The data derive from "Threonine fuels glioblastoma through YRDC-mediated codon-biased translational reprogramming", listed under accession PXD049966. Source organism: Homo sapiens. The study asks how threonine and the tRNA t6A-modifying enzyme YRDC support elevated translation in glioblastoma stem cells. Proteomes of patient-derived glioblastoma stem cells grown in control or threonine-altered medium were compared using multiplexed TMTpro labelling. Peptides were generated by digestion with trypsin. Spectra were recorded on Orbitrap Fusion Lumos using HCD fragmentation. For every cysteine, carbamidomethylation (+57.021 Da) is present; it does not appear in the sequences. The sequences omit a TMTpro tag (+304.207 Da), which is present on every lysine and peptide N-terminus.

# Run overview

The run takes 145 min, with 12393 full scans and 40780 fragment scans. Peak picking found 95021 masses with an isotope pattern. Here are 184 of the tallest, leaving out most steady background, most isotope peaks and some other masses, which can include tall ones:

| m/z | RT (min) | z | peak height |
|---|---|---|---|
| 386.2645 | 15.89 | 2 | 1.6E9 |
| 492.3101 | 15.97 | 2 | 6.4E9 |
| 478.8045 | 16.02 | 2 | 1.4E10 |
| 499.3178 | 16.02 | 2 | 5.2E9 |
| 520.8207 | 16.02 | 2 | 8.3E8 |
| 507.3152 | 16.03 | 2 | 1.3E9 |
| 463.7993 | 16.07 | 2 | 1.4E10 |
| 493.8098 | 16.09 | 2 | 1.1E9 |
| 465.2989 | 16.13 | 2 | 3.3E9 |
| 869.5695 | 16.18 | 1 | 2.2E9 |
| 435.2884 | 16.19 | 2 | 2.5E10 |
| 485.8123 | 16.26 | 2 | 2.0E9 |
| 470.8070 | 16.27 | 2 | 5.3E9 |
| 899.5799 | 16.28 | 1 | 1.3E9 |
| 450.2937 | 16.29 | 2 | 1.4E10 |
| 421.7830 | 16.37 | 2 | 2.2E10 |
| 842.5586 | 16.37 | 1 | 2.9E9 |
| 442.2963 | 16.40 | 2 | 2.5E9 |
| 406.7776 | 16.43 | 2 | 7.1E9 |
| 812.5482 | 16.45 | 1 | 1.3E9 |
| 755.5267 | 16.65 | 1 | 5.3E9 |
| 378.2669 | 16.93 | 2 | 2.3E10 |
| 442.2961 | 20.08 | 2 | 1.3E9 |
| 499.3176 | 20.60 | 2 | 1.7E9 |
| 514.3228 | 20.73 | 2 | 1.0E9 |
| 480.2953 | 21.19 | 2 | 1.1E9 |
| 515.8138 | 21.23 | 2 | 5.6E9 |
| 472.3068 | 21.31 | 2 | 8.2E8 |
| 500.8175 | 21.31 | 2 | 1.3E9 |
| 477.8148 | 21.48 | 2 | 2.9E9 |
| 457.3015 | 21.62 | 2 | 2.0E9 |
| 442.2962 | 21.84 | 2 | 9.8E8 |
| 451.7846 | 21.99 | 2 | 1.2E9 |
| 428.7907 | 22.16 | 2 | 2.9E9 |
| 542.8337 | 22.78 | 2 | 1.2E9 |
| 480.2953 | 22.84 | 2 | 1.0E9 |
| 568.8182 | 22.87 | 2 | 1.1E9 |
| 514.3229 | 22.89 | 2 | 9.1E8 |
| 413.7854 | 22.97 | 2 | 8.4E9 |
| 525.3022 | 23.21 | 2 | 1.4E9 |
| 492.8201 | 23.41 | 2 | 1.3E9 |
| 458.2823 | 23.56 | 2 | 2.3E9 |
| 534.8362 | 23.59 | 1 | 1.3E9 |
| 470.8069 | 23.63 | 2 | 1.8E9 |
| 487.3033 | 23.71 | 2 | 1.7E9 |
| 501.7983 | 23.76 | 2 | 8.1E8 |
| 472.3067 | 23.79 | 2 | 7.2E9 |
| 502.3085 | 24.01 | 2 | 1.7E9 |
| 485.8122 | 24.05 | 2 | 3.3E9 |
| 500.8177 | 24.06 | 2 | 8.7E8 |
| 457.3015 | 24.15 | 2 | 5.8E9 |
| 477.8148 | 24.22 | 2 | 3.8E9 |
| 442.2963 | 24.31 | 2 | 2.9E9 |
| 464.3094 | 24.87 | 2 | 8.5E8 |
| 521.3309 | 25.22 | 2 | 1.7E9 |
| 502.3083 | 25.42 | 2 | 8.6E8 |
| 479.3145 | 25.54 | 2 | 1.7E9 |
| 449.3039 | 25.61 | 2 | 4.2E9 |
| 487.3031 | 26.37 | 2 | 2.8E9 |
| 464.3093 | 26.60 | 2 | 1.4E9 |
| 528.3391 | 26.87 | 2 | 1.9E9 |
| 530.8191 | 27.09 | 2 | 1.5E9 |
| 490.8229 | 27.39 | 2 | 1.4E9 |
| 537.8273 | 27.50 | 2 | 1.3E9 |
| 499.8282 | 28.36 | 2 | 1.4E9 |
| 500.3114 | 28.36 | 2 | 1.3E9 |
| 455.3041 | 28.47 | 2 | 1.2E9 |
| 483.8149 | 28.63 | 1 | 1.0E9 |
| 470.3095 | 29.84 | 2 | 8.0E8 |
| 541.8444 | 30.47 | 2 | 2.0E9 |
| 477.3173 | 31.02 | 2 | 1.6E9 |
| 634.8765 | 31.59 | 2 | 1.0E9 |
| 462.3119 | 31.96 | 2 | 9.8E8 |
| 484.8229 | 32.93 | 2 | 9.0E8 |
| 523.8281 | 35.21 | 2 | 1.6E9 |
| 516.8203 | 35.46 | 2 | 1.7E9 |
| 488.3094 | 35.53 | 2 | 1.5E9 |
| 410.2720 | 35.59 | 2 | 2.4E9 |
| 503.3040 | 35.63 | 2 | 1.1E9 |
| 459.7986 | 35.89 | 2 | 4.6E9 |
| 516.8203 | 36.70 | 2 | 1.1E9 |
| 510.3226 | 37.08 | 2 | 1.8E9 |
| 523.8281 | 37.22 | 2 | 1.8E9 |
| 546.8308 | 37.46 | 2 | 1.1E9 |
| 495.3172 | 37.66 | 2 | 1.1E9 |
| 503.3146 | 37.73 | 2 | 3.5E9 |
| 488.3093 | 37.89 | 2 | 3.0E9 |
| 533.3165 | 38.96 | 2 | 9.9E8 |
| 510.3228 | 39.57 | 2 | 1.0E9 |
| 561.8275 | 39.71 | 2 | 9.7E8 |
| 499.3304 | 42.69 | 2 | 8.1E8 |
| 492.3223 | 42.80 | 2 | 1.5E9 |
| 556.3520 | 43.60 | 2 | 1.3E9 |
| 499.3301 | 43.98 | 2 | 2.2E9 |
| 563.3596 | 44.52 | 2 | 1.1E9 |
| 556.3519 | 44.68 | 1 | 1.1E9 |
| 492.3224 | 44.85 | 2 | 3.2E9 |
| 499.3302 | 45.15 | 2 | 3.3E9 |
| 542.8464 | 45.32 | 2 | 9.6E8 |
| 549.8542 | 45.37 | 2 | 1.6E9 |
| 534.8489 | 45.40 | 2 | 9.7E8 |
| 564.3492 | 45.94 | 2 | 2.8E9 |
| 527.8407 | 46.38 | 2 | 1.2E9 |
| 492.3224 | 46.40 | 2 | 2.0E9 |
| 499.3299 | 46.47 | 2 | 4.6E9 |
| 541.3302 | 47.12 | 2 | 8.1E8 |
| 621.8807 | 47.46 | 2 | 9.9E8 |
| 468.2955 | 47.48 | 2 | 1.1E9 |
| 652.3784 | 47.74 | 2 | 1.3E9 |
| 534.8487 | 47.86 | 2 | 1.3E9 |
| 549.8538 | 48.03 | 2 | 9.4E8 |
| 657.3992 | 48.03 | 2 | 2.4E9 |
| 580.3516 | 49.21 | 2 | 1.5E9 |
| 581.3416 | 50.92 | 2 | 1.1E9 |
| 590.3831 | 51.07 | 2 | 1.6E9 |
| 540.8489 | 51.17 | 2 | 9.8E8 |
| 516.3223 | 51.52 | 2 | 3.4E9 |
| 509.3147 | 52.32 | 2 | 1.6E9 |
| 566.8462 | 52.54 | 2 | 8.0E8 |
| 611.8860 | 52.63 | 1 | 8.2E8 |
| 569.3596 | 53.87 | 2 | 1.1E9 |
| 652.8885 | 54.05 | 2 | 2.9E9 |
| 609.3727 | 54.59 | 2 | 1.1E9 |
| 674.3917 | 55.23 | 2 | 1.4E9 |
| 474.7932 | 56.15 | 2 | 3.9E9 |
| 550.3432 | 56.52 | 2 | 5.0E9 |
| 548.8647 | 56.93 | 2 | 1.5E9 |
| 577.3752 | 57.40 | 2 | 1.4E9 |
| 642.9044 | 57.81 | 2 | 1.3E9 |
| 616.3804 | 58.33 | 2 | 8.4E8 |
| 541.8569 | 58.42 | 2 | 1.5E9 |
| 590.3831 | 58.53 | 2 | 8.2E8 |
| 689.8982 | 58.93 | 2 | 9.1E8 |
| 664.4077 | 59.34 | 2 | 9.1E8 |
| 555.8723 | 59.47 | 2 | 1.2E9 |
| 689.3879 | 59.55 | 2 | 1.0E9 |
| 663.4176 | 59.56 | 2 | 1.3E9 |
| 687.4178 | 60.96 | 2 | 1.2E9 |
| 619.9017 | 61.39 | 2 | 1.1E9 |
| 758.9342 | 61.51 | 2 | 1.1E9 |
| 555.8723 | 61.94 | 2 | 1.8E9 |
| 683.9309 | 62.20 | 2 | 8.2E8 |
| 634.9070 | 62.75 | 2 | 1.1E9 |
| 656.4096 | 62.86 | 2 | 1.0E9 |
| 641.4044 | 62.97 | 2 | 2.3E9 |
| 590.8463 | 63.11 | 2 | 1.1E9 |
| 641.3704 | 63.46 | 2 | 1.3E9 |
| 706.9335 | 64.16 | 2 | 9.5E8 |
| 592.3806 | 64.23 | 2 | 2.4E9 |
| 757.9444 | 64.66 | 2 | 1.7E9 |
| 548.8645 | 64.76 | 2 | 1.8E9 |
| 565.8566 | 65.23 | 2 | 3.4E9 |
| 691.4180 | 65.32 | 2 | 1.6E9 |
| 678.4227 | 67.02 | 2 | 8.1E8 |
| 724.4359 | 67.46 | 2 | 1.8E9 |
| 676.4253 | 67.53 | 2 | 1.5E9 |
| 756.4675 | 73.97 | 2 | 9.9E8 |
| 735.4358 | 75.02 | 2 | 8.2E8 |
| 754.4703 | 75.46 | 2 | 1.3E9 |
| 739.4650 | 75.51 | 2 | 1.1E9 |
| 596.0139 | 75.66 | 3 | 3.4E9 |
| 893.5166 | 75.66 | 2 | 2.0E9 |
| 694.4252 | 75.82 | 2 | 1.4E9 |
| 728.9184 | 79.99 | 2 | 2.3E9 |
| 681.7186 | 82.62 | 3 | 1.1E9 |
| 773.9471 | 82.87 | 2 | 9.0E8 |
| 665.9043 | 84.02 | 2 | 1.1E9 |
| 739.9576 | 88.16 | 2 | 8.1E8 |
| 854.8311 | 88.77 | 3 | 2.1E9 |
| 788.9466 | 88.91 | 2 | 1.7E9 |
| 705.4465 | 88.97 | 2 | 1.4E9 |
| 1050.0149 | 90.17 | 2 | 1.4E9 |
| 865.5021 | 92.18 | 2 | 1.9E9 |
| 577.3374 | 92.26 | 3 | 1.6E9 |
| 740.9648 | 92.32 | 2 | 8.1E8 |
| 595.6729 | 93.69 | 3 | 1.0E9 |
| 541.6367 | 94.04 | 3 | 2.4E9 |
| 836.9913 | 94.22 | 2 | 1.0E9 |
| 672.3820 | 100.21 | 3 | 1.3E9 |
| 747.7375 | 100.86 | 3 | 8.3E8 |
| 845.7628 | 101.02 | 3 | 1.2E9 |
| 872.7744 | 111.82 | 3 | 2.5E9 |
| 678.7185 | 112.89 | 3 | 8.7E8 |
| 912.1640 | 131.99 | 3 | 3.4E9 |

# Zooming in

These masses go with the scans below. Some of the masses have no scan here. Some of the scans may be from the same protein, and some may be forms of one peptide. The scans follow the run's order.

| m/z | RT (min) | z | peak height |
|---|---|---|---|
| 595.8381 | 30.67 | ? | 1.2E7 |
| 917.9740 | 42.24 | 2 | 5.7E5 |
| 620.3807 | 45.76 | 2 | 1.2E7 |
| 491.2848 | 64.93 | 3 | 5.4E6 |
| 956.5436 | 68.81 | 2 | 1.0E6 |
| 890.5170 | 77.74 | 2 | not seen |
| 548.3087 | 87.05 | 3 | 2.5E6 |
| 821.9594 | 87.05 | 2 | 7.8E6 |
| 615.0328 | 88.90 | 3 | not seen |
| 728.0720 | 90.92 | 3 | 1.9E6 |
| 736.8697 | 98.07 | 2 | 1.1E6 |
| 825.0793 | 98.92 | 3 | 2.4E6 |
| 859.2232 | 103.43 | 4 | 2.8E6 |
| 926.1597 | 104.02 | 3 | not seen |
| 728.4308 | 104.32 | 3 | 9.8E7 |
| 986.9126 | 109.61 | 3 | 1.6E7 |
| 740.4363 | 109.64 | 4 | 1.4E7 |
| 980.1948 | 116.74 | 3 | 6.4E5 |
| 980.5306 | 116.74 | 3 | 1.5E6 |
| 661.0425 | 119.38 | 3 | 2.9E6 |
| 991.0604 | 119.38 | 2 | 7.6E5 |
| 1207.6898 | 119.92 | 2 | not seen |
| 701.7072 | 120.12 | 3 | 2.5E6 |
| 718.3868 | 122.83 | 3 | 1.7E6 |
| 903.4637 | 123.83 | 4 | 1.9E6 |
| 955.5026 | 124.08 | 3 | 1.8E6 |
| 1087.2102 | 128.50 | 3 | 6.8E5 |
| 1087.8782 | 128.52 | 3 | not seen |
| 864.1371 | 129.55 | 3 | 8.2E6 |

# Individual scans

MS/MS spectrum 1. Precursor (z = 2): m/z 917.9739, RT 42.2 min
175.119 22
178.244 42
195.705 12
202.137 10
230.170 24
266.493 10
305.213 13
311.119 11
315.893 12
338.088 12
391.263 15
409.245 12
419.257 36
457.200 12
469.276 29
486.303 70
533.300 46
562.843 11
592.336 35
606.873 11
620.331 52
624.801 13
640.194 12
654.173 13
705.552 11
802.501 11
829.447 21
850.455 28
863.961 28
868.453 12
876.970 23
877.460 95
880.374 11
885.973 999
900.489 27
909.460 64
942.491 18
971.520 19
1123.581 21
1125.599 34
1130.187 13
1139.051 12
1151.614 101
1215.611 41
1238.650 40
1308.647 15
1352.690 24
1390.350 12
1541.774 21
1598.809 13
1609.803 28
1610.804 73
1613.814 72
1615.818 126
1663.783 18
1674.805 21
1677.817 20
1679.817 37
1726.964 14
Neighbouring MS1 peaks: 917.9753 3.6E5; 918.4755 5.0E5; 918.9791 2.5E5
Fragment annotation:
- 175.119: y1 +R
- 486.303: y4 +PTL
- 829.447: y7 +NQT
- 900.489: y8 +A
- 971.520: y9 +A
- 1215.611: y11 +PM[Oxidation]
- 419.257: b1 +N
- 533.300: b2 +N
- 620.331: b3 +S
- 469.276: y4-NH3
- 1151.614: y11-CH4SO
- 1238.650: y12-CH4SO
- 1352.690: y13-CH4SO
- 942.491: b7-CH4SO
- 391.263: a1
- 592.336: a3
- 885.973: precursor-CH4SO²⁺
- 909.460: precursor-NH3²⁺
- 305.213: cleaved tag
Best hit: NNSPM[Oxidation]AANQTPTLR (prob. 99%)
From: Transformation/transcription domain-associated protein (TRRAP, Q9Y4A5)

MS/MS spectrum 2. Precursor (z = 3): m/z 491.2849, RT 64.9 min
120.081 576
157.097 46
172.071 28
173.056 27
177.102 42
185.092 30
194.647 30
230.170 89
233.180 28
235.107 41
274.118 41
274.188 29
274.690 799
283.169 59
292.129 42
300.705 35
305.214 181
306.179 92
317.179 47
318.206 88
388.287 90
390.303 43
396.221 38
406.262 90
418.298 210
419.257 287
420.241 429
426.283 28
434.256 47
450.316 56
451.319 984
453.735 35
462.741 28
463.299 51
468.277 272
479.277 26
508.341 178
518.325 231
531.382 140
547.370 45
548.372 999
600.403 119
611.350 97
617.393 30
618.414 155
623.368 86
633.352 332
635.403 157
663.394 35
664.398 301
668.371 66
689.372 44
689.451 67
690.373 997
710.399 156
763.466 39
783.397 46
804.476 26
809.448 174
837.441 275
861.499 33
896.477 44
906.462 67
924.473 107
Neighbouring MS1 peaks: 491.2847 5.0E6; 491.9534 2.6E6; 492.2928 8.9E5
Fragment annotation:
- 451.319: y1 +K
- 548.372: y2 +P
- 274.690: y2²⁺
- 635.403: y3 +S
- 318.206: y3²⁺
- 419.257: b1 +N
- 518.325: b2 +V
- 633.352: b3 +D
- 690.373: b4 +G
- 837.441: b5 +F
- 924.473: b6 +S
- 617.393: y3-H2O
- 906.462: b6-H2O
- 809.448: a5
- 896.477: a6
- 157.097: int SP-CO
- 173.056: int DG
- 185.092: int SP
- 235.107: int FS
- 274.118: int GFS-H2O
- 292.129: int GFS
- 120.081: imm F
- 305.214: cleaved tag
Best hit: NVDGFSPK (prob. 99%)
From: CCA tRNA nucleotidyltransferase 1, mitochondrial (TRNT1, Q96Q11)

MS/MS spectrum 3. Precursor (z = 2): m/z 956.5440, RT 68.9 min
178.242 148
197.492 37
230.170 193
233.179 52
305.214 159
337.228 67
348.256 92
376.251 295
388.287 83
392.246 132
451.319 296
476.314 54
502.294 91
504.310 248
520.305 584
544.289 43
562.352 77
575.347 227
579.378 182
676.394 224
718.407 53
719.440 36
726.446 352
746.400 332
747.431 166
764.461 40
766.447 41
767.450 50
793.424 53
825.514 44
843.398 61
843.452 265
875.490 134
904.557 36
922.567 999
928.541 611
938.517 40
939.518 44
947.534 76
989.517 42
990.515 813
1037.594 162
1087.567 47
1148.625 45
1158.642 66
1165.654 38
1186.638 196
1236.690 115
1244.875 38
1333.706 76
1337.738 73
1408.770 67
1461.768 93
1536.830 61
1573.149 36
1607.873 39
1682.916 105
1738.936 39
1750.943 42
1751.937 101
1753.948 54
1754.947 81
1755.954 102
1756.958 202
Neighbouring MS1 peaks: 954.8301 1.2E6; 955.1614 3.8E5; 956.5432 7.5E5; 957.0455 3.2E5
Fragment annotation:
- 451.319: y1 +K
- 579.378: y2 +Q
- 726.446: y3 +F
- 825.514: y4 +V
- 922.567: y5 +P
- 1037.594: y6 +D
- 1165.654: y7 +Q
- 1236.690: y8 +A
- 1337.738: y9 +T
- 1408.770: y10 +A
- 1536.830: y11 +Q
- 376.251: b1 +A
- 504.310: b2 +Q
- 575.347: b3 +A
- 676.394: b4 +T
- 747.431: b5 +A
- 875.490: b6 +Q
- 990.515: b7 +D
- 1087.567: b8 +P
- 1186.638: b9 +V
- 1333.706: b10 +F
- 1461.768: b11 +Q
- 562.352: y2-NH3
- 1148.625: y7-NH3
- 348.256: a1
- 476.314: a2
- 719.440: a5
- 1158.642: a9
- 947.534: precursor-H2O²⁺
- 305.214: cleaved tag
Best hit: AQATAQDPVFQK (prob. 99%)
From: Transformation/transcription domain-associated protein (TRRAP, Q9Y4A5)

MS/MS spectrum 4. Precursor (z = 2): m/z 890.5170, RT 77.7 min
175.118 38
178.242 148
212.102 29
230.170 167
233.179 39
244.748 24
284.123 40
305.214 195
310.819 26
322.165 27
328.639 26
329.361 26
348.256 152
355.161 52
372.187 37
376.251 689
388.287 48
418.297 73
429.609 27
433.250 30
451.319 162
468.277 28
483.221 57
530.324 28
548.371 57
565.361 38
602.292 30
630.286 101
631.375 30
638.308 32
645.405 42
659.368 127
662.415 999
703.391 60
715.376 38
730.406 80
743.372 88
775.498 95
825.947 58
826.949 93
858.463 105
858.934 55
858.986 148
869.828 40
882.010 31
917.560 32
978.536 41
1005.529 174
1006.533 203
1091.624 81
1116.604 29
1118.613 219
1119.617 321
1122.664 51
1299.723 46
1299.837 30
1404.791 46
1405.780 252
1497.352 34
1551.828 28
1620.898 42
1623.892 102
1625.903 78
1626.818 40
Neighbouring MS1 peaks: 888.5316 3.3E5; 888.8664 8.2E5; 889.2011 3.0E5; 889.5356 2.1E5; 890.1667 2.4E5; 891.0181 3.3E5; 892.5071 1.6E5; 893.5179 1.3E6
Fragment annotation:
- 451.319: y1 +K
- 565.361: y2 +N
- 662.415: y3 +P
- 775.498: y4 +I
- 1404.791: y10
- 376.251: b1 +A
- 530.324: b3 +PG
- 659.368: b4 +E
- 730.406: b5 +A
- 858.463: b6 +Q
- 1005.529: b7 +F
- 1118.613: b8 +I
- 348.256: a1
- 631.375: a4
- 212.102: int PN
- 284.123: int PGE
- 355.161: int PGEA
- 483.221: int PGEAQ
- 630.286: int PGEAQF
- 305.214: cleaved tag
- 1006.533: b7 M+1
Best hit: APGEAQFIPNK (prob. 99%)
From: Transformation/transcription domain-associated protein (TRRAP, Q9Y4A5)

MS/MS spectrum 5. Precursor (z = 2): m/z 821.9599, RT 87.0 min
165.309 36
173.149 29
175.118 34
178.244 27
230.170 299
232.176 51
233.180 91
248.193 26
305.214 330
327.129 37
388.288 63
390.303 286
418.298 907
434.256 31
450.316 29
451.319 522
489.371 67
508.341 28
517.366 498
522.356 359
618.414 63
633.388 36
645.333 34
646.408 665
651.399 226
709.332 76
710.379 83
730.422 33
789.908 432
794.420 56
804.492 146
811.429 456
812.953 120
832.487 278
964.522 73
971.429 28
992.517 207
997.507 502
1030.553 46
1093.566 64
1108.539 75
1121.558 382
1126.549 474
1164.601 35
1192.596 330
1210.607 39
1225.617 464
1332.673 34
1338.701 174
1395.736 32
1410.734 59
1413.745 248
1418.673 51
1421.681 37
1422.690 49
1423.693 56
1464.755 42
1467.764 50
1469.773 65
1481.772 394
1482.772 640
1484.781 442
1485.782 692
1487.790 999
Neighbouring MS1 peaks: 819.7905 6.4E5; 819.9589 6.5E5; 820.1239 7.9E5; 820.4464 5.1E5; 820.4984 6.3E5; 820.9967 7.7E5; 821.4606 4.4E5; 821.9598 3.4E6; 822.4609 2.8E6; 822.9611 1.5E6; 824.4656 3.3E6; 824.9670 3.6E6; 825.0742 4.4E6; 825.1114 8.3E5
Fragment annotation:
- 451.319: y1 +K
- 522.356: y2 +A
- 651.399: y3 +E
- 811.429: y4 +C
- 997.507: y5 +W
- 1126.549: y6 +E
- 1225.617: y7 +V
- 418.298: b1 +L
- 517.366: b2 +V
- 646.408: b3 +E
- 832.487: b4 +W
- 992.517: b5 +C
- 1121.558: b6 +E
- 1192.596: b7 +A
- 633.388: y3-H2O
- 1108.539: y6-H2O
- 390.303: a1
- 489.371: a2
- 618.414: a3
- 804.492: a4
- 964.522: a5
- 1093.566: a6
- 1164.601: a7
- 812.953: precursor-H2O²⁺
- 305.214: cleaved tag
Best hit: LVEWCEAK (prob. 99%)
From: Rap1 GTPase-GDP dissociation stimulator 1 (RAP1GDS1, P52306)

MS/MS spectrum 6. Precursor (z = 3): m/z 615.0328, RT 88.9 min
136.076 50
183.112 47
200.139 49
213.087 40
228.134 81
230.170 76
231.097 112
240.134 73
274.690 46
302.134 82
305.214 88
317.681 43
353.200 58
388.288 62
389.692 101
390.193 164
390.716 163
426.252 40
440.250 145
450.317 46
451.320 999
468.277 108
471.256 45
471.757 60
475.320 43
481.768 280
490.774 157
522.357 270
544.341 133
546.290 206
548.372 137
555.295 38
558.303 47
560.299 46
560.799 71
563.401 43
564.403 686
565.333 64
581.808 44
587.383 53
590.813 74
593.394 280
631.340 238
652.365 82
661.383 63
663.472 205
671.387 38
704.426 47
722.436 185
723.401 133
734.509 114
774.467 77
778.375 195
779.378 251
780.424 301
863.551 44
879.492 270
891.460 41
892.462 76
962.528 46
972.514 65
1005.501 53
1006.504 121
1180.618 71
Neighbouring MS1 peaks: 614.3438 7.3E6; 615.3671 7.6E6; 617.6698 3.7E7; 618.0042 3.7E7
Fragment annotation:
- 451.320: y1 +K
- 564.403: y2 +L
- 663.472: y3 +V
- 734.509: y4 +A
- 863.551: y5 +E
- 565.333: b2 +M[Oxidation]L
- 652.365: b3 +S
- 723.401: b4 +A
- 780.424: b5 +G
- 879.492: b6 +V
- 1180.618: b9 +TEA
- 962.528: b7-H2O
- 228.134: int AGV
- 302.134: int TEA
- 305.214: cleaved tag
Best hit: M[Oxidation]LSAGVTEAVLK (prob. 99%)
From: Rap1 GTPase-GDP dissociation stimulator 1 (RAP1GDS1, P52306)

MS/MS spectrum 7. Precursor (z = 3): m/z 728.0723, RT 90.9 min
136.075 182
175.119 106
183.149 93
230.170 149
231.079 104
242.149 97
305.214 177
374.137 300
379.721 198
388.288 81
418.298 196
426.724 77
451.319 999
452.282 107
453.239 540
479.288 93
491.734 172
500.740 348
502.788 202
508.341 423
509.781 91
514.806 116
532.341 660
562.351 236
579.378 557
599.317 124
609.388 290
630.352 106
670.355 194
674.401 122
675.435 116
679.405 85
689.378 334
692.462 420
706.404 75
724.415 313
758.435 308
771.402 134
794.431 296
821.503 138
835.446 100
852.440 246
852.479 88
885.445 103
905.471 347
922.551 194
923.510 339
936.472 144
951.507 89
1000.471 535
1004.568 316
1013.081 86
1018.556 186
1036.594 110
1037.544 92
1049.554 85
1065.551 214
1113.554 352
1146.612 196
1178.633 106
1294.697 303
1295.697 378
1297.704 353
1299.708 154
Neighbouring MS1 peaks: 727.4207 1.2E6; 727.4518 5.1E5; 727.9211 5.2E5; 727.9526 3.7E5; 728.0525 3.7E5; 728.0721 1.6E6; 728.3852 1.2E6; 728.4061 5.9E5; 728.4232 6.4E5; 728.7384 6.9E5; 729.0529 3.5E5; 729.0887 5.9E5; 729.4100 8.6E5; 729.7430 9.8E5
Fragment annotation:
- 451.319: y1 +K
- 508.341: y2 +G
- 609.388: y3 +T
- 724.415: y4 +D
- 852.479: y5 +Q
- 923.510: y6 +A
- 1036.594: y7 +I
- 418.298: b1 +L
- 532.341: b2 +N
- 758.435: b4 +PE
- 905.471: b5 +M[Oxidation]
- 1018.556: b6 +L
- 1146.612: b7 +Q
- 706.404: y4-H2O
- 835.446: y5-NH3
- 374.137: int PEM[Oxidation]
- 305.214: cleaved tag
Best hit: LNPEM[Oxidation]LQIAQDTGK (prob. 99%)
From: Transformation/transcription domain-associated protein (TRRAP, Q9Y4A5)
Looks chimeric with: FM[Oxidation]ATNDLM[Oxidation]TELQK (3+), giving y2 579.378, b2 599.317, b3 670.355, y3 692.462, b4 771.402, y4 821.503, b5 885.445, y5 922.551, b6 1000.471, b7 1113.554, y8 1297.704

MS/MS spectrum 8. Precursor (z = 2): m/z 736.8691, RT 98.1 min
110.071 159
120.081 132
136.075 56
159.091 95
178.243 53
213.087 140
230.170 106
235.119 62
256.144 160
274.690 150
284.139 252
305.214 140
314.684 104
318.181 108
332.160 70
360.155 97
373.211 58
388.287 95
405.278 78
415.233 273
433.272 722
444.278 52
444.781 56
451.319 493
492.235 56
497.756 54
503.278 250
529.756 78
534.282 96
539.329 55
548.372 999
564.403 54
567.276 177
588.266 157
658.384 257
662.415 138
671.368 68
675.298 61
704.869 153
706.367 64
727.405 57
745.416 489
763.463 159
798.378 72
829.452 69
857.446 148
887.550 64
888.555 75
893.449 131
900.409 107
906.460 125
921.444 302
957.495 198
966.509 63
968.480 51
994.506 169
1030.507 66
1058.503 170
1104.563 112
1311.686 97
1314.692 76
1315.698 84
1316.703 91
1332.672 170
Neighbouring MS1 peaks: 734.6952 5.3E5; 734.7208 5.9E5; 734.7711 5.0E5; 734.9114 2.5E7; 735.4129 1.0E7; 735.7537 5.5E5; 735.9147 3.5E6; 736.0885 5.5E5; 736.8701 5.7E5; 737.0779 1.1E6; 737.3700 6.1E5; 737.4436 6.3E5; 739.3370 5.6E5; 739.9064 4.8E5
Fragment annotation:
- 318.181: y2 +WL
- 415.233: y3 +P
- 906.460: y7
- 567.276: b2 +M[Oxidation]D
- 921.444: b5 +PAW
- 1058.503: b6 +H
- 529.756: b6²⁺
- 534.282: y4-H2O
- 503.278: b2-CH4SO
- 671.368: b4-CH4SO
- 857.446: b5-CH4SO
- 994.506: b6-CH4SO
- 893.449: a5
- 1030.507: a6
- 704.869: precursor-CH4SO²⁺
- 110.071: imm H
- 159.091: imm W
- 305.214: cleaved tag
Best hit: M[Oxidation]DPAWHPWL (prob. 95%)
From: Transformation/transcription domain-associated protein (TRRAP, Q9Y4A5)

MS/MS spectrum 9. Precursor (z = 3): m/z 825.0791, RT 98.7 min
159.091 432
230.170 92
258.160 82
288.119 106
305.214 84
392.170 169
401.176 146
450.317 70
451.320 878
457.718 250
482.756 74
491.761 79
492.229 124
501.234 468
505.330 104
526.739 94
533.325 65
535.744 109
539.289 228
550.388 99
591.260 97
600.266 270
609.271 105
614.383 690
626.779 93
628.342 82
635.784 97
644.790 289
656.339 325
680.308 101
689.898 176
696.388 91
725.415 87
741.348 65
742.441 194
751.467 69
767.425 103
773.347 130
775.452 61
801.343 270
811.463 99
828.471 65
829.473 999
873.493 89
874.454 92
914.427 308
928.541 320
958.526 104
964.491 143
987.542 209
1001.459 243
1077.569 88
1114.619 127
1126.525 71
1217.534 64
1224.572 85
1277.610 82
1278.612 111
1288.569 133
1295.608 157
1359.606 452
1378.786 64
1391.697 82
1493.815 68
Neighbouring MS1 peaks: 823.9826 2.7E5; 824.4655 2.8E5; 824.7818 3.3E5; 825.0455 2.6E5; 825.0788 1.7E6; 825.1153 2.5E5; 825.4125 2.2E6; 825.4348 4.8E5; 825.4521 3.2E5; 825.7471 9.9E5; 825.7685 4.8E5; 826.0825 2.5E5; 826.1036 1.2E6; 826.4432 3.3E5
Fragment annotation:
- 451.320: y1 +K
- 614.383: y2 +Y
- 742.441: y3 +Q
- 829.473: y4 +S
- 928.541: y5 +V
- 1114.619: y6 +W
- 801.343: b4
- 914.427: b5 +L
- 1001.459: b6 +S
- 1217.534: b8 +SE
- 1288.569: b9 +A
- 1359.606: b10 +A
- 725.415: y3-NH3
- 811.463: y4-H2O
- 1224.572: b9-CH4SO
- 1295.608: b10-CH4SO
- 773.347: a4
- 288.119: int SEA
- 159.091: imm W
- 305.214: cleaved tag
Best hit: M[Oxidation]DSM[Oxidation]LSSEAAWVSQYK (prob. 99%)
From: RAD50-interacting protein 1 (RINT1, Q6NUQ1)

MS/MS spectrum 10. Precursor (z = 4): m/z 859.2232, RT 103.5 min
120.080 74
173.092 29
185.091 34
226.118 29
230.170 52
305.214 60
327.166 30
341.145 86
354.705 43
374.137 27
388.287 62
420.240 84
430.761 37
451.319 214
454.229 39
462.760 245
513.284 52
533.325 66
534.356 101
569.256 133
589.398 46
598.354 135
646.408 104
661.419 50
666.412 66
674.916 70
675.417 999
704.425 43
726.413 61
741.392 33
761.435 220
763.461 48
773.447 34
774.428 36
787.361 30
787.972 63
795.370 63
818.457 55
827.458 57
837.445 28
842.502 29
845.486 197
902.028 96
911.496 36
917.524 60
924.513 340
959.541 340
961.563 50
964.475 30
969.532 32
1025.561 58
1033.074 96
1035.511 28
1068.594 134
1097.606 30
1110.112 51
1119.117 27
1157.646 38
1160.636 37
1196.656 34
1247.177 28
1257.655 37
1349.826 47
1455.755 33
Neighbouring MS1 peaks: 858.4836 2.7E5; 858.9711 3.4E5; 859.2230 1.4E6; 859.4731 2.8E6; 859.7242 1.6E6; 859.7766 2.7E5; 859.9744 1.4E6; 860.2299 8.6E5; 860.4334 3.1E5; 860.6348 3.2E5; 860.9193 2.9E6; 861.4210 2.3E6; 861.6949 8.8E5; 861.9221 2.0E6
Fragment annotation:
- 451.319: y1 +K
- 598.354: y2 +M[Oxidation]
- 726.413: y3 +Q
- 827.458: y4 +T
- 924.513: y5 +P
- 462.760: y5²⁺
- 1025.561: y6 +T
- 513.284: y6²⁺
- 420.240: b1 +D
- 533.325: b2 +L
- 646.408: b3 +L
- 761.435: b4 +N[Deamidated]
- 818.457: b5 +G
- 917.524: b6 +V
- 1349.826: b7 +K
- 675.417: b7²⁺
- 787.972: b9²⁺ +PQ
- 845.486: b10²⁺ +D
- 902.028: b11²⁺ +I
- 959.541: b12²⁺ +D
- 1033.074: b13²⁺ +F
- 1068.594: b14²⁺ +A
- 1119.117: b15²⁺ +T
- 534.356: y2-CH4SO
- 763.461: y4-CH4SO
- 430.761: y5-CH4SO²⁺
- 961.563: y6-CH4SO
- 666.412: b7-H2O²⁺
- 1110.112: b15-H2O²⁺
- 1160.636: b16-H2O²⁺
- 1196.656: b17-NH3²⁺
- 1247.177: b18-NH3²⁺
- 173.092: int AT
- 226.118: int PQ
- 327.166: int PTQ
- 341.145: int PQD
- 454.229: int PQDI
- 569.256: int PQDID
- 589.398: int GVK
- 704.425: int N[Deamidated]GVK
- 773.447: int KPQD
- 120.080: imm F
- 305.214: cleaved tag
Best hit: DLLN[Deamidated]GVKPQDIDFATTATPTQM[Oxidation]K (prob. 99%)
From: CCA tRNA nucleotidyltransferase 1, mitochondrial (TRNT1, Q96Q11)

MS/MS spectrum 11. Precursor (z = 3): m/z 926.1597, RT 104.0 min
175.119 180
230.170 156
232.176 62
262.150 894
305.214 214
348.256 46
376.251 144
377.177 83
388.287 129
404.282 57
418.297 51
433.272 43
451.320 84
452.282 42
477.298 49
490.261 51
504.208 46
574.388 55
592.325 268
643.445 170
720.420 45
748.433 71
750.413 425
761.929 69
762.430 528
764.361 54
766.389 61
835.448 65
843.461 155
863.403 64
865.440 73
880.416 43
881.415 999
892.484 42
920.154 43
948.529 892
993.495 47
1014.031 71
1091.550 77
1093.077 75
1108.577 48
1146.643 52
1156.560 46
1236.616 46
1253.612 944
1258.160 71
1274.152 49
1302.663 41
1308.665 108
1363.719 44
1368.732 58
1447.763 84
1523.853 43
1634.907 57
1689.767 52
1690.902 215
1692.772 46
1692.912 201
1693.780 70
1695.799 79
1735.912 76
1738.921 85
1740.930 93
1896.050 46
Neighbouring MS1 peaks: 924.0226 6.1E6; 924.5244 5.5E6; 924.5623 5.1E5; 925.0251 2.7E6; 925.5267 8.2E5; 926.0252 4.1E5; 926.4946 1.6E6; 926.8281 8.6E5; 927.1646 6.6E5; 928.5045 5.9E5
Fragment annotation:
- 175.119: y1 +R
- 262.150: y2 +S
- 377.177: y3 +D
- 490.261: y4 +I
- 750.413: y6 +FI
- 865.440: y7 +D
- 993.495: y8 +Q
- 1156.560: y9 +Y
- 1253.612: y10 +P
- 843.461: y11²⁺ +K
- 1896.050: y13 +PL
- 948.529: y13²⁺
- 1093.077: y16²⁺ +SSD
- 376.251: b1 +A
- 477.298: b2 +T
- 592.325: b3 +D
- 766.389: b5 +SS
- 881.415: b6 +D
- 1091.550: b8 +PL
- 1523.853: b9 +K
- 762.430: b9²⁺
- 892.484: b11²⁺ +PY
- 1014.031: b13²⁺ +QD
- 1258.160: b17²⁺
- 863.403: b6-H2O
- 348.256: a1
- 920.154: precursor-H2O³⁺
- 504.208: int PYQD
- 643.445: int PLK
- 764.361: int PYQDFI
- 305.214: cleaved tag
Best hit: ATDSSDPLKPYQDFIIDSR (prob. 99%)
From: CCA tRNA nucleotidyltransferase 1, mitochondrial (TRNT1, Q96Q11)

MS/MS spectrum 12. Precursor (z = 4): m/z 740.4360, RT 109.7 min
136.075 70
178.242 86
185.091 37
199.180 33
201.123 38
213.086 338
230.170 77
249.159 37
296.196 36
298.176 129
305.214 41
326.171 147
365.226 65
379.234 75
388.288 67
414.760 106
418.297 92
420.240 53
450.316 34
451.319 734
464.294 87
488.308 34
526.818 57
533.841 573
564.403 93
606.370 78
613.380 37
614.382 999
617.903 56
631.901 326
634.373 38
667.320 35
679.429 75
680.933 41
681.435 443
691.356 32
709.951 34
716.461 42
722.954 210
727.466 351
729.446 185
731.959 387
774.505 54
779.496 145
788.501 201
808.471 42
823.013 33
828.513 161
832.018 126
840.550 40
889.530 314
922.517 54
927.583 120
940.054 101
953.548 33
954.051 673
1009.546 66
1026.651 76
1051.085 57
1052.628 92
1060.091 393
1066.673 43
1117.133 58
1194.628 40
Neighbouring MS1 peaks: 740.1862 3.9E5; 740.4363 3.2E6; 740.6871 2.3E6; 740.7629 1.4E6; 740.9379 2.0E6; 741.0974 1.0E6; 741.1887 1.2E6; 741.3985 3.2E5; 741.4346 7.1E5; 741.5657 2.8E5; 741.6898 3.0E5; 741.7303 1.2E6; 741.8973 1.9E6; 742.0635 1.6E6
Fragment annotation:
- 451.319: y1 +K
- 614.382: y2 +Y
- 727.466: y3 +L
- 840.550: y4 +I
- 1052.628: y6 +PD
- 526.818: y6²⁺
- 420.240: b1 +D
- 634.373: b3 +LT
- 1066.673: b4 +K
- 533.841: b4²⁺
- 631.901: b6²⁺ +PV
- 681.435: b7²⁺ +V
- 731.959: b8²⁺ +T
- 788.501: b9²⁺ +I
- 832.018: b10²⁺ +S
- 889.530: b11²⁺ +D
- 954.051: b12²⁺ +E
- 1060.091: b14²⁺ +PD
- 722.954: b8-H2O²⁺
- 779.496: b9-H2O²⁺
- 823.013: b10-H2O²⁺
- 1051.085: b14-H2O²⁺
- 185.091: int PD-CO
- 201.123: int VT
- 213.086: int PD
- 296.196: int PVV
- 326.171: int PDI
- 136.075: imm Y
- 305.214: cleaved tag
Best hit: DLTKPVVTISDEPDILYK (prob. 99%)
From: Small ribosomal subunit protein uS10m (MRPS10, P82664)

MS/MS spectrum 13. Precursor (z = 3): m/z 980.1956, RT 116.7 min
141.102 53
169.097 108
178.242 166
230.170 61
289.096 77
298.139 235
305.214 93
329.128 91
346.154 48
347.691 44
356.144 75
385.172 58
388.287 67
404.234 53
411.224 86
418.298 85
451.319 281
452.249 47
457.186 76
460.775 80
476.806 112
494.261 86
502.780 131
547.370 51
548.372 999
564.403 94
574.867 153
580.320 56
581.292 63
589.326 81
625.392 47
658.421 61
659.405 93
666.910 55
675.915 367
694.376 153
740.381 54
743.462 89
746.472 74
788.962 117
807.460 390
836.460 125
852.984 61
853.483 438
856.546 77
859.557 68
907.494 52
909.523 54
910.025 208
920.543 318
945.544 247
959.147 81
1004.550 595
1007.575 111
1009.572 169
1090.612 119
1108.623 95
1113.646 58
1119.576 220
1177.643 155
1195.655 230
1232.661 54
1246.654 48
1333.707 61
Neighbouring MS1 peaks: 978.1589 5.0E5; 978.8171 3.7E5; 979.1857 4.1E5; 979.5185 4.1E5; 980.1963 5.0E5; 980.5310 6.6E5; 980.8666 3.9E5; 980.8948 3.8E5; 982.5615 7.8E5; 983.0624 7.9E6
Fragment annotation:
- 451.319: y1 +K
- 548.372: y2 +P
- 836.460: y4 +CQ
- 907.494: y5 +A
- 1004.550: y6 +P
- 502.780: y6²⁺
- 1119.576: y7 +D
- 1232.661: y8 +L
- 1333.707: y9 +T
- 452.249: b1 +M[Oxidation]
- 581.292: b2 +E
- 694.376: b3 +L
- 807.460: b4 +I
- 920.543: b5 +L
- 1007.575: b6 +S
- 1108.623: b7 +T
- 1195.655: b8 +S
- 658.421: y3-H2O
- 659.405: y3-NH3
- 494.261: y6-NH3²⁺
- 743.462: b4-CH4SO
- 856.546: b5-CH4SO
- 1090.612: b7-H2O
- 1177.643: b8-H2O
- 141.102: int PA-CO
- 169.097: int PA
- 289.096: int CQ
- 298.139: int PAE
- 329.128: int PAC
- 385.172: int SPAE
- 411.224: int PAEL
- 457.186: int PACQ
- 305.214: cleaved tag
Best hit: M[Oxidation]ELILSTSPAELTLDPACQPK (prob. 99%)
From: N-alpha-acetyltransferase 80 (NAA80, Q93015)

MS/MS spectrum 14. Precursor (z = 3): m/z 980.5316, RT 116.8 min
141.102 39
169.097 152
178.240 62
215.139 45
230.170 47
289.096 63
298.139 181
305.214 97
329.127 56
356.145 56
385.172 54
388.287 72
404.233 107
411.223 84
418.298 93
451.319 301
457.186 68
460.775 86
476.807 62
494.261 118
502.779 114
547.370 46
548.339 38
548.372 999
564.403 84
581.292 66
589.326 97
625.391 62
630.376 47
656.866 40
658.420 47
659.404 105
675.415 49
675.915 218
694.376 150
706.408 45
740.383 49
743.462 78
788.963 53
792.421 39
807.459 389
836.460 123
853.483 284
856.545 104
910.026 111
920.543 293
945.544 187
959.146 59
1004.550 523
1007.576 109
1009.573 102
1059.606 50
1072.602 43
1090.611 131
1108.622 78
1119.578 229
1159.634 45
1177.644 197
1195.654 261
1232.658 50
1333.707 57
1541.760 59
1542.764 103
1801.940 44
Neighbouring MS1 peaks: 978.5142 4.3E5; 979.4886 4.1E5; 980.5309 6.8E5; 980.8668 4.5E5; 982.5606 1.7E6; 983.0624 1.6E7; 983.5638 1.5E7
Fragment annotation:
- 451.319: y1 +K
- 548.372: y2 +P
- 836.460: y4 +CQ
- 1004.550: y6 +PA
- 502.779: y6²⁺
- 1119.578: y7 +D
- 1232.658: y8 +L
- 1333.707: y9 +T
- 581.292: b2 +M[Oxidation]E
- 694.376: b3 +L
- 807.459: b4 +I
- 920.543: b5 +L
- 1007.576: b6 +S
- 1108.622: b7 +T
- 1195.654: b8 +S
- 658.420: y3-H2O
- 659.404: y3-NH3
- 494.261: y6-NH3²⁺
- 630.376: b3-CH4SO
- 743.462: b4-CH4SO
- 856.545: b5-CH4SO
- 1090.611: b7-H2O
- 1177.644: b8-H2O
- 141.102: int PA-CO
- 169.097: int PA
- 215.139: int LT
- 289.096: int CQ
- 298.139: int PAE
- 329.127: int PAC
- 385.172: int SPAE
- 411.223: int PAEL
- 457.186: int PACQ
- 305.214: cleaved tag
Best hit: M[Oxidation]ELILSTSPAELTLDPACQPK selected as M+1 (prob. 99%)
From: N-alpha-acetyltransferase 80 (NAA80, Q93015)

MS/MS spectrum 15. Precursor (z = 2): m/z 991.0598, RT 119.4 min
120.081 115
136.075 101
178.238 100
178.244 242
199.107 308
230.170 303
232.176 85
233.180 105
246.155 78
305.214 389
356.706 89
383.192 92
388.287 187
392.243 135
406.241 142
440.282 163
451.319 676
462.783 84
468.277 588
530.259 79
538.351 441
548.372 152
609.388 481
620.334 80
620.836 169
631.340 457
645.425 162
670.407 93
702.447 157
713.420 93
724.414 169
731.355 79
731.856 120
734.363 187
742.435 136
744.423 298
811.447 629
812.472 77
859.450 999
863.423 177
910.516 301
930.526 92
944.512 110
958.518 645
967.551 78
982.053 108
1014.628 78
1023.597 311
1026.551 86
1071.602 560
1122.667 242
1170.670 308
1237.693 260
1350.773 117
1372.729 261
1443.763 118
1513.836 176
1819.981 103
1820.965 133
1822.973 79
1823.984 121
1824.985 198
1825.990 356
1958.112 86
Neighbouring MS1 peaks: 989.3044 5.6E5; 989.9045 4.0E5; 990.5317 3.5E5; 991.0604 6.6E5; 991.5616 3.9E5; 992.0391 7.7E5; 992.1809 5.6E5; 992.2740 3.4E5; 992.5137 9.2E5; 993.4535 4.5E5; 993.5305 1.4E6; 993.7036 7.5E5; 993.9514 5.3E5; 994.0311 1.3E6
Fragment annotation:
- 451.319: y1 +K
- 538.351: y2 +S
- 609.388: y3 +A
- 724.414: y4 +D
- 811.447: y5 +S
- 910.516: y6 +V
- 1023.597: y7 +L
- 1122.667: y8 +V
- 1237.693: y9 +D
- 1350.773: y10 +L
- 1513.836: y11 +Y
- 468.277: b1 +Y
- 631.340: b2 +Y
- 744.423: b3 +L
- 859.450: b4 +D
- 958.518: b5 +V
- 1071.602: b6 +L
- 1170.670: b7 +V
- 1372.729: b9 +SD
- 1443.763: b10 +A
- 440.282: a1
- 930.526: a5
- 982.053: precursor-H2O²⁺
- 136.075: imm Y
- 305.214: cleaved tag
Best hit: YYLDVLVSDASK (prob. 99%)
From: tRNA (guanine(10)-N(2))-methyltransferase TRMT11 (TRMT11, Q7Z4G4)

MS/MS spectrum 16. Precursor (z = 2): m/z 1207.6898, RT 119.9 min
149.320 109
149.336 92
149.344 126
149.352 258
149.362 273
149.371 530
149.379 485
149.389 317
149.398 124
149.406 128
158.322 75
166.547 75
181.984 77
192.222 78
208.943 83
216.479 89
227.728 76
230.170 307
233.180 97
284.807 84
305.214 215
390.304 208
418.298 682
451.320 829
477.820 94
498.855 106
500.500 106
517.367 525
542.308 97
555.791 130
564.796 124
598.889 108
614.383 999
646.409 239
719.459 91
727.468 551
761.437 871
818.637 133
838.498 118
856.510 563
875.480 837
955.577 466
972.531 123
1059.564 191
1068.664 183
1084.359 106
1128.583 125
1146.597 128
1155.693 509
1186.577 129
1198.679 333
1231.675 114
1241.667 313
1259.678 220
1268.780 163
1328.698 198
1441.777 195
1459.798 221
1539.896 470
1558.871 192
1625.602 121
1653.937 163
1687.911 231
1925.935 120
Fragment annotation:
- 451.320: y1 +K
- 614.383: y2 +Y
- 727.468: y3 +I
- 856.510: y4 +E
- 955.577: y5 +V
- 1068.664: y6 +L
- 1155.693: y7 +S
- 1268.780: y8 +L
- 1539.896: y11 +PSS
- 1653.937: y12 +N
- 418.298: b1 +L
- 517.367: b2 +V
- 646.409: b3 +E
- 761.437: b4 +D
- 875.480: b5 +N
- 972.531: b6 +P
- 1059.564: b7 +S
- 1146.597: b8 +S
- 1259.678: b9 +L
- 1459.798: b11 +SL
- 1558.871: b12 +V
- 1687.911: b13 +E
- 838.498: y4-H2O
- 1128.583: b8-H2O
- 1241.667: b9-H2O
- 1328.698: b10-H2O
- 1441.777: b11-H2O
- 390.304: a1
- 1198.679: precursor-H2O²⁺
- 305.214: cleaved tag
Best hit: LVEDNPSSLSLVEIYK (prob. 99%)
From: Transformation/transcription domain-associated protein (TRRAP, Q9Y4A5)

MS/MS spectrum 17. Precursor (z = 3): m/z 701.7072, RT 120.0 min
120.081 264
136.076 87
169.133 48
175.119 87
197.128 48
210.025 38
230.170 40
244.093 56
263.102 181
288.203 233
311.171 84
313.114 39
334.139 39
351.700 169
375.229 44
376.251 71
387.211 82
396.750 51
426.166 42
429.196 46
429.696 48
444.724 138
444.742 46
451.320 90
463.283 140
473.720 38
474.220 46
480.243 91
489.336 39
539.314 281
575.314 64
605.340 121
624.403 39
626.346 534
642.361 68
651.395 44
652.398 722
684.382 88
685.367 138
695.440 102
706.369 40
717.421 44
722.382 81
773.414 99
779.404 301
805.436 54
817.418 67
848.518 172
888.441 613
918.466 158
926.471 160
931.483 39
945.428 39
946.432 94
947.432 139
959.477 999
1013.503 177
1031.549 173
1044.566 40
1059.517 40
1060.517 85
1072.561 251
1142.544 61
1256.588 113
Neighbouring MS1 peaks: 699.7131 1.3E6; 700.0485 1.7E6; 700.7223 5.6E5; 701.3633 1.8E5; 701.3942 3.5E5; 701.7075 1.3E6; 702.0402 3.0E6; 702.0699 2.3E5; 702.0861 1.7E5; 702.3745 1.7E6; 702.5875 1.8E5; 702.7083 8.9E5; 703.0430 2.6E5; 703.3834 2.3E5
Fragment annotation:
- 175.119: y1 +R
- 288.203: y2 +I
- 605.340: y5 +PYG
- 351.700: y6²⁺ +P
- 817.418: y7 +D
- 918.466: y8 +T
- 1031.549: y9 +I
- 463.283: b2 +GT
- 626.346: b3 +Y
- 773.414: b4 +F
- 888.441: b5 +D
- 959.477: b6 +A
- 1072.561: b7 +I
- 685.367: y6-NH3
- 931.483: a6
- 1044.566: a7
- 263.102: int FD
- 334.139: int FDA
- 426.166: int YFD
- 120.081: imm F
- 136.076: imm Y
Best hit: GTYFDAIITDPPYGIR (prob. 99%)
From: tRNA (guanine(10)-N(2))-methyltransferase TRMT11 (TRMT11, Q7Z4G4)

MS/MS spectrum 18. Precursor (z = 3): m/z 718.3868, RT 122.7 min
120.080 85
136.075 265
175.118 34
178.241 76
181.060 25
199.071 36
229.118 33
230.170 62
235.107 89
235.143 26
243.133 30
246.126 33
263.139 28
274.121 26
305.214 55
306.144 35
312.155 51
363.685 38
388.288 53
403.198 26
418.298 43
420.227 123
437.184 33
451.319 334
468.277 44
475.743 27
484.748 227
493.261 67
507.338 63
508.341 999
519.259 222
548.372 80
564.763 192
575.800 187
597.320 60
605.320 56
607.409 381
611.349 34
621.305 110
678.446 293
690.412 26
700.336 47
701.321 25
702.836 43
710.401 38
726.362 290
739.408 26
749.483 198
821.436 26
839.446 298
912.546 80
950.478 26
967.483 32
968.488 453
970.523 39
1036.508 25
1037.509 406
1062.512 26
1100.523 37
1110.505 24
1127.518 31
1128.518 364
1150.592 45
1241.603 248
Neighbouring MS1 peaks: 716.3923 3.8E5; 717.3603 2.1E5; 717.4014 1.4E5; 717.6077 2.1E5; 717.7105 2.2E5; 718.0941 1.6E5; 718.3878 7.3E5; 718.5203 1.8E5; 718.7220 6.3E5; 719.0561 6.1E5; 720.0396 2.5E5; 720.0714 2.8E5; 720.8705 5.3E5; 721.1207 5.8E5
Fragment annotation:
- 451.319: y1 +K
- 508.341: y2 +G
- 607.409: y3 +V
- 678.446: y4 +A
- 749.483: y5 +A
- 912.546: y6 +Y
- 468.277: b1 +Y
- 597.320: b2 +E
- 726.362: b3 +E
- 839.446: b4 +L
- 968.488: b5 +E
- 1128.518: b6 +C
- 1241.603: b7 +L
- 821.436: b4-H2O
- 950.478: b5-H2O
- 1110.505: b6-H2O
- 1100.523: a6
- 235.107: int YA
- 243.133: int EL
- 246.126: int CL-CO
- 274.121: int CL
- 306.144: int YAA
- 437.184: int CLY
- 136.075: imm Y
- 305.214: cleaved tag
Best hit: YEELECLYAAVGK (prob. 99%)
From: Transformation/transcription domain-associated protein (TRRAP, Q9Y4A5)

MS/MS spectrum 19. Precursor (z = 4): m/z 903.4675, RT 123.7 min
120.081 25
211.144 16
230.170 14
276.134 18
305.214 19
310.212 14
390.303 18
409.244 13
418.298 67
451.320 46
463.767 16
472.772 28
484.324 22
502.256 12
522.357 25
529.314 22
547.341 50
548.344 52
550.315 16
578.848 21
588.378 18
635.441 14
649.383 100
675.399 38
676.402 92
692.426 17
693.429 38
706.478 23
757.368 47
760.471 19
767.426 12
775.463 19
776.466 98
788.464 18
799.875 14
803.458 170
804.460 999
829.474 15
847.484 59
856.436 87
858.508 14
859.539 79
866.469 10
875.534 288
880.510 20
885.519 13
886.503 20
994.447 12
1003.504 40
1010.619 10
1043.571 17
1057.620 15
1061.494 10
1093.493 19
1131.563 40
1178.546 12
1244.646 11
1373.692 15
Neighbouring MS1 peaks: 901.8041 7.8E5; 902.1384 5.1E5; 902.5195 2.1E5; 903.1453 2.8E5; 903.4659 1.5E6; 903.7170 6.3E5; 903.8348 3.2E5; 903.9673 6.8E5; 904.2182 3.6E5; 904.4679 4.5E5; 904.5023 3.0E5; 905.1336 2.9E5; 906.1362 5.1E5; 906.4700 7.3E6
Fragment annotation:
- 451.320: y1 +K
- 588.378: y2 +H
- 866.469: y4 +YD
- 799.875: y10²⁺
- 1093.493: y16²⁺
- 1178.546: y18²⁺ +GL
- 550.315: b3 +SGT
- 649.383: b4 +V
- 847.484: b6 +PT
- 1057.620: b8 +PL
- 1061.494: y16-CH4SO²⁺
- 829.474: b6-H2O
- 305.214: cleaved tag
Best hit: SGTVPTPLVVGLGAACEVAQQEM[Oxidation]EYDHK (prob. 90%)
From: Cysteine desulfurase (NFS1, Q9Y697)

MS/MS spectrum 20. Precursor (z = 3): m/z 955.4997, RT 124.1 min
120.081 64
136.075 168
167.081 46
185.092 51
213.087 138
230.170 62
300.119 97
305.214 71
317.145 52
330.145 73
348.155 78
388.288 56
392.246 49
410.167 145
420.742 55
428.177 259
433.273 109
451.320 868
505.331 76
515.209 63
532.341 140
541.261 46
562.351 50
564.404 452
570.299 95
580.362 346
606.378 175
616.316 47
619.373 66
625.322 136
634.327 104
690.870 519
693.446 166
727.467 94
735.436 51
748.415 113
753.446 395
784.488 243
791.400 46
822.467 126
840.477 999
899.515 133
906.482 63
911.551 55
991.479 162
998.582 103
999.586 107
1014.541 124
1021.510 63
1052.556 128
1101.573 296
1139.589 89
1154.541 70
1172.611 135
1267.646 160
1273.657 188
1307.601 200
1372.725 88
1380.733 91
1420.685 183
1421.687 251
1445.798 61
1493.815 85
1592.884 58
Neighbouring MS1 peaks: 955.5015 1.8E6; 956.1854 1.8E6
Fragment annotation:
- 451.320: y1 +K
- 580.362: y2 +E
- 693.446: y3 +I
- 911.551: y5 +AF
- 998.582: y6 +S
- 433.273: b1 +Q
- 532.341: b2 +V
- 619.373: b3 +S
- 748.415: b4 +E
- 906.482: b6 +GT
- 1021.510: b7 +D
- 1307.601: b10 +NGD
- 1420.685: b11 +L
- 562.351: y2-H2O
- 330.145: int PSY-H2O
- 348.155: int PSY
- 120.081: imm F
- 136.075: imm Y
- 305.214: cleaved tag
- 999.586: y6 M+1
- 1421.687: b11 M+1
Best hit: QVSEGTDNGDLPSYVSAFIEK (prob. 99%)
From: RAD50-interacting protein 1 (RINT1, Q6NUQ1)

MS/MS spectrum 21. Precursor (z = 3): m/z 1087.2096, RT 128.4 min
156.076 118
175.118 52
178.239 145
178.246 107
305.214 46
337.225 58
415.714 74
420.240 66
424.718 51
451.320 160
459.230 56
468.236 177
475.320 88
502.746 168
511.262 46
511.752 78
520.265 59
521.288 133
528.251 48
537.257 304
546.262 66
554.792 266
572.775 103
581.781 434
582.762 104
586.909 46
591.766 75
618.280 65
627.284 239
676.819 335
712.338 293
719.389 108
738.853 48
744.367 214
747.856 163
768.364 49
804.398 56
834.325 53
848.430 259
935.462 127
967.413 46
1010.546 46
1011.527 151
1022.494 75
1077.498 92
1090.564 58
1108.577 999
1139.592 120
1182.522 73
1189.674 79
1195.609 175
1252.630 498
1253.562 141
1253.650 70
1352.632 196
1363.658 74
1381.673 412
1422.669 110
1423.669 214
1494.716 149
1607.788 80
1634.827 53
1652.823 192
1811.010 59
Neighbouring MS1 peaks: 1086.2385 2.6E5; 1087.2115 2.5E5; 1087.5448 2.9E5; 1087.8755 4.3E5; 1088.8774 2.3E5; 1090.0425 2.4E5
Fragment annotation:
- 175.118: y1 +R
- 744.367: y6
- 1011.527: y9 +PGI
- 1108.577: y10 +P
- 554.792: y10²⁺
- 1195.609: y11 +S
- 1252.630: y12 +G
- 1381.673: y13 +E
- 1652.823: y16 +GTL
- 420.240: b1 +D
- 521.288: b2 +T
- 719.389: b4 +PT
- 848.430: b5 +E
- 935.462: b6 +S
- 1022.494: b7 +S
- 1182.522: b8 +C
- 1253.562: b9 +A
- 1352.632: b10 +V
- 1423.669: b11 +A
- 1494.716: b12 +A
- 1607.788: b13 +I
- 1090.564: y10-H2O
- 1363.658: y13-H2O
- 1634.827: y16-H2O
- 305.214: cleaved tag
Best hit: DTPTESSCAVAAIGTLEGSPPGISTSFFR (prob. 99%)
From: Isoform 2 of [F-actin]-monooxygenase MICAL2 (MICAL2, O94851-2) (or a close relative)

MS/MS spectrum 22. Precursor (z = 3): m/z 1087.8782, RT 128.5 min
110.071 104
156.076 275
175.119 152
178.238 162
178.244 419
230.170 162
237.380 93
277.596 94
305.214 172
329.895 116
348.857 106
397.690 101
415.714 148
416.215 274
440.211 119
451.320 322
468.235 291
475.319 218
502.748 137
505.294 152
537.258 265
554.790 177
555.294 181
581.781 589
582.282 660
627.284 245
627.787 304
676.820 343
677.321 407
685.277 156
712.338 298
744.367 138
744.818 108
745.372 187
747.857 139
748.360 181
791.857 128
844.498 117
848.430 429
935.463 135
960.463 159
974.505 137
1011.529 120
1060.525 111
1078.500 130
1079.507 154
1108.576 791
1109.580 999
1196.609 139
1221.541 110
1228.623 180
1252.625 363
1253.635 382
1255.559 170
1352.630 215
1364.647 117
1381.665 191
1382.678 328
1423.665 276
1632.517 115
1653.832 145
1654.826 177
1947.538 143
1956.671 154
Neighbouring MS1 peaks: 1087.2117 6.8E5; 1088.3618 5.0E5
Fragment annotation:
- 175.119: y1 +R
- 744.367: y6
- 1011.529: y9 +PGI
- 1108.576: y10 +P
- 554.790: y10²⁺
- 1252.625: y12 +GS
- 1381.665: y13 +E
- 848.430: b5
- 935.463: b6 +S
- 1352.630: b10
- 1423.665: b11 +A
- 1364.647: y13-NH3
- 305.214: cleaved tag
- 555.294: y10²⁺ M+1
- 745.372: y6 M+1
- 1109.580: y10 M+1
- 1253.635: y12 M+1
- 1382.678: y13 M+1
Best hit: DTPTESSCAVAAIGTLEGSPPGISTSFFR selected as M+2 (prob. 90%)
From: Isoform 2 of [F-actin]-monooxygenase MICAL2 (MICAL2, O94851-2) (or a close relative)

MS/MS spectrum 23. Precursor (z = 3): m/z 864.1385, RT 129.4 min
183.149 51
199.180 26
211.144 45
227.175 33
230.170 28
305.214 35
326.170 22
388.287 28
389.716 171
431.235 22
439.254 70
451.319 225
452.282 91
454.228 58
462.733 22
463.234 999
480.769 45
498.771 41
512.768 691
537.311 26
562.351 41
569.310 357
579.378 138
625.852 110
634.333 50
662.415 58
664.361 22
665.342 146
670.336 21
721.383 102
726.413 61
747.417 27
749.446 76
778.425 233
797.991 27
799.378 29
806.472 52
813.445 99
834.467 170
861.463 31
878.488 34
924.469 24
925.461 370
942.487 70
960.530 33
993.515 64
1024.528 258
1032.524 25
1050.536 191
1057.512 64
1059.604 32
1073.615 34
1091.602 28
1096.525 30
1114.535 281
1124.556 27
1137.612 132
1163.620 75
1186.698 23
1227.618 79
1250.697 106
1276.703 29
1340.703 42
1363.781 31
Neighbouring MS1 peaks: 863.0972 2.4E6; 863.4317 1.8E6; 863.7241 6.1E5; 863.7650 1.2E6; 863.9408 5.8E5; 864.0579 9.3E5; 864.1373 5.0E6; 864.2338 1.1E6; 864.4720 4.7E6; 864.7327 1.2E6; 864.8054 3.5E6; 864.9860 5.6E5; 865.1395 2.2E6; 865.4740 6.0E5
Fragment annotation:
- 451.319: y1 +K
- 579.378: y2 +Q
- 726.413: y3 +M[Oxidation]
- 813.445: y4 +S
- 942.487: y5 +E
- 1057.512: y6 +D
- 1114.535: y7 +G
- 1227.618: y8 +L
- 1340.703: y9 +L
- 665.342: b4
- 778.425: b5 +L
- 925.461: b6 +M[Oxidation]
- 1024.528: b7 +V
- 1137.612: b8 +L
- 1250.697: b9 +L
- 1363.781: b10 +L
- 562.351: y2-NH3
- 662.415: y3-CH4SO
- 749.446: y4-CH4SO
- 878.488: y5-CH4SO
- 924.469: y5-H2O
- 463.234: y5-NH3²⁺
- 993.515: y6-CH4SO
- 1050.536: y7-CH4SO
- 1096.525: y7-H2O
- 1163.620: y8-CH4SO
- 1276.703: y9-CH4SO
- 861.463: b6-CH4SO
- 960.530: b7-CH4SO
- 1073.615: b8-CH4SO
- 1186.698: b9-CH4SO
- 199.180: int LL-CO
- 227.175: int LL
- 305.214: cleaved tag
Best hit: TGSDLM[Oxidation]VLLLLGDESM[Oxidation]QK (prob. 99%)
From: Rap1 GTPase-GDP dissociation stimulator 1 (RAP1GDS1, P52306)

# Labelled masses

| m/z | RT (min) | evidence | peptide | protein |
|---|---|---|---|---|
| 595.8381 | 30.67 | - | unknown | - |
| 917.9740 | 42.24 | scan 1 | NNSPM[Oxidation]AANQTPTLR | TRRAP |
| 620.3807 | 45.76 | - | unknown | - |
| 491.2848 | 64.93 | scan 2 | NVDGFSPK | TRNT1 |
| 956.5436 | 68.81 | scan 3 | AQATAQDPVFQK | TRRAP |
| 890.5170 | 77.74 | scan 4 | APGEAQFIPNK | TRRAP |
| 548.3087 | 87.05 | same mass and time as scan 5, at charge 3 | LVEWCEAK | RAP1GDS1 |
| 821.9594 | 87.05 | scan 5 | LVEWCEAK | RAP1GDS1 |
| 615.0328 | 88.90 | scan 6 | M[Oxidation]LSAGVTEAVLK | RAP1GDS1 |
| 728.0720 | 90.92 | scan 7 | LNPEM[Oxidation]LQIAQDTGK | TRRAP |
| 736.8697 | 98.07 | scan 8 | M[Oxidation]DPAWHPWL | TRRAP |
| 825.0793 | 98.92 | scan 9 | M[Oxidation]DSM[Oxidation]LSSEAAWVSQYK | RINT1 |
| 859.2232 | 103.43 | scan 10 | DLLN[Deamidated]GVKPQDIDFATTATPTQM[Oxidation]K | TRNT1 |
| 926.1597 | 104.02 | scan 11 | ATDSSDPLKPYQDFIIDSR | TRNT1 |
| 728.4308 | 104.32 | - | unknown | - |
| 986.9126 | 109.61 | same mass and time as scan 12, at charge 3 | DLTKPVVTISDEPDILYK | MRPS10 |
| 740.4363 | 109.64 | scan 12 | DLTKPVVTISDEPDILYK | MRPS10 |
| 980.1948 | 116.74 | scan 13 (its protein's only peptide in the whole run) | M[Oxidation]ELILSTSPAELTLDPACQPK | NAA80 (rests on one peptide) |
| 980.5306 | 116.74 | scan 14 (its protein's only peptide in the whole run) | M[Oxidation]ELILSTSPAELTLDPACQPK selected as M+1 | NAA80 (rests on one peptide) |
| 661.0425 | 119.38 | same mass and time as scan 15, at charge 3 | YYLDVLVSDASK | TRMT11 |
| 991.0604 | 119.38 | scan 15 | YYLDVLVSDASK | TRMT11 |
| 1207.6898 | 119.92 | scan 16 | LVEDNPSSLSLVEIYK | TRRAP |
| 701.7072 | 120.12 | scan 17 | GTYFDAIITDPPYGIR | TRMT11 |
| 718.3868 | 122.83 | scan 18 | YEELECLYAAVGK | TRRAP |
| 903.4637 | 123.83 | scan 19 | SGTVPTPLVVGLGAACEVAQQEM[Oxidation]EYDHK | NFS1 |
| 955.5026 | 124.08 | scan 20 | QVSEGTDNGDLPSYVSAFIEK | RINT1 |
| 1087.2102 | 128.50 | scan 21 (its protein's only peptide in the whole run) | DTPTESSCAVAAIGTLEGSPPGISTSFFR | MICAL2 (or a close relative) (rests on one peptide) |
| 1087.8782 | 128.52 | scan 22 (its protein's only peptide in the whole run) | DTPTESSCAVAAIGTLEGSPPGISTSFFR selected as M+2 | MICAL2 (or a close relative) (rests on one peptide) |
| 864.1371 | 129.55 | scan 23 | TGSDLM[Oxidation]VLLLLGDESM[Oxidation]QK | RAP1GDS1 |

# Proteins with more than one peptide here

- Scans 1, 3, 4, 7, 8, 16 and 18: 7 peptides of Transformation/transcription domain-associated protein (TRRAP, Q9Y4A5). These scans cover residues 569-579, 2236-2248, 2377-2390, 3404-3415, 3583-3598, 3691-3704 and 3851-3859 of its 3859 residues.
- Scans 2, 10 and 11: 3 peptides of CCA tRNA nucleotidyltransferase 1, mitochondrial (TRNT1, Q96Q11). These scans cover residues 68-90, 284-291 and 336-354 of its 434 residues.
- Scans 5, 6 and 23: 3 peptides of Rap1 GTPase-GDP dissociation stimulator 1 (RAP1GDS1, P52306). These scans cover residues 291-308, 398-409 and 450-457 of its 607 residues.
- Scans 9 and 20: 2 peptides of RAD50-interacting protein 1 (RINT1, Q6NUQ1). These scans cover residues 42-62 and 450-465 of its 792 residues.
- Scans 15 and 17: 2 peptides of tRNA (guanine(10)-N(2))-methyltransferase TRMT11 (TRMT11, Q7Z4G4). These scans cover residues 282-293 and 299-314 of its 463 residues.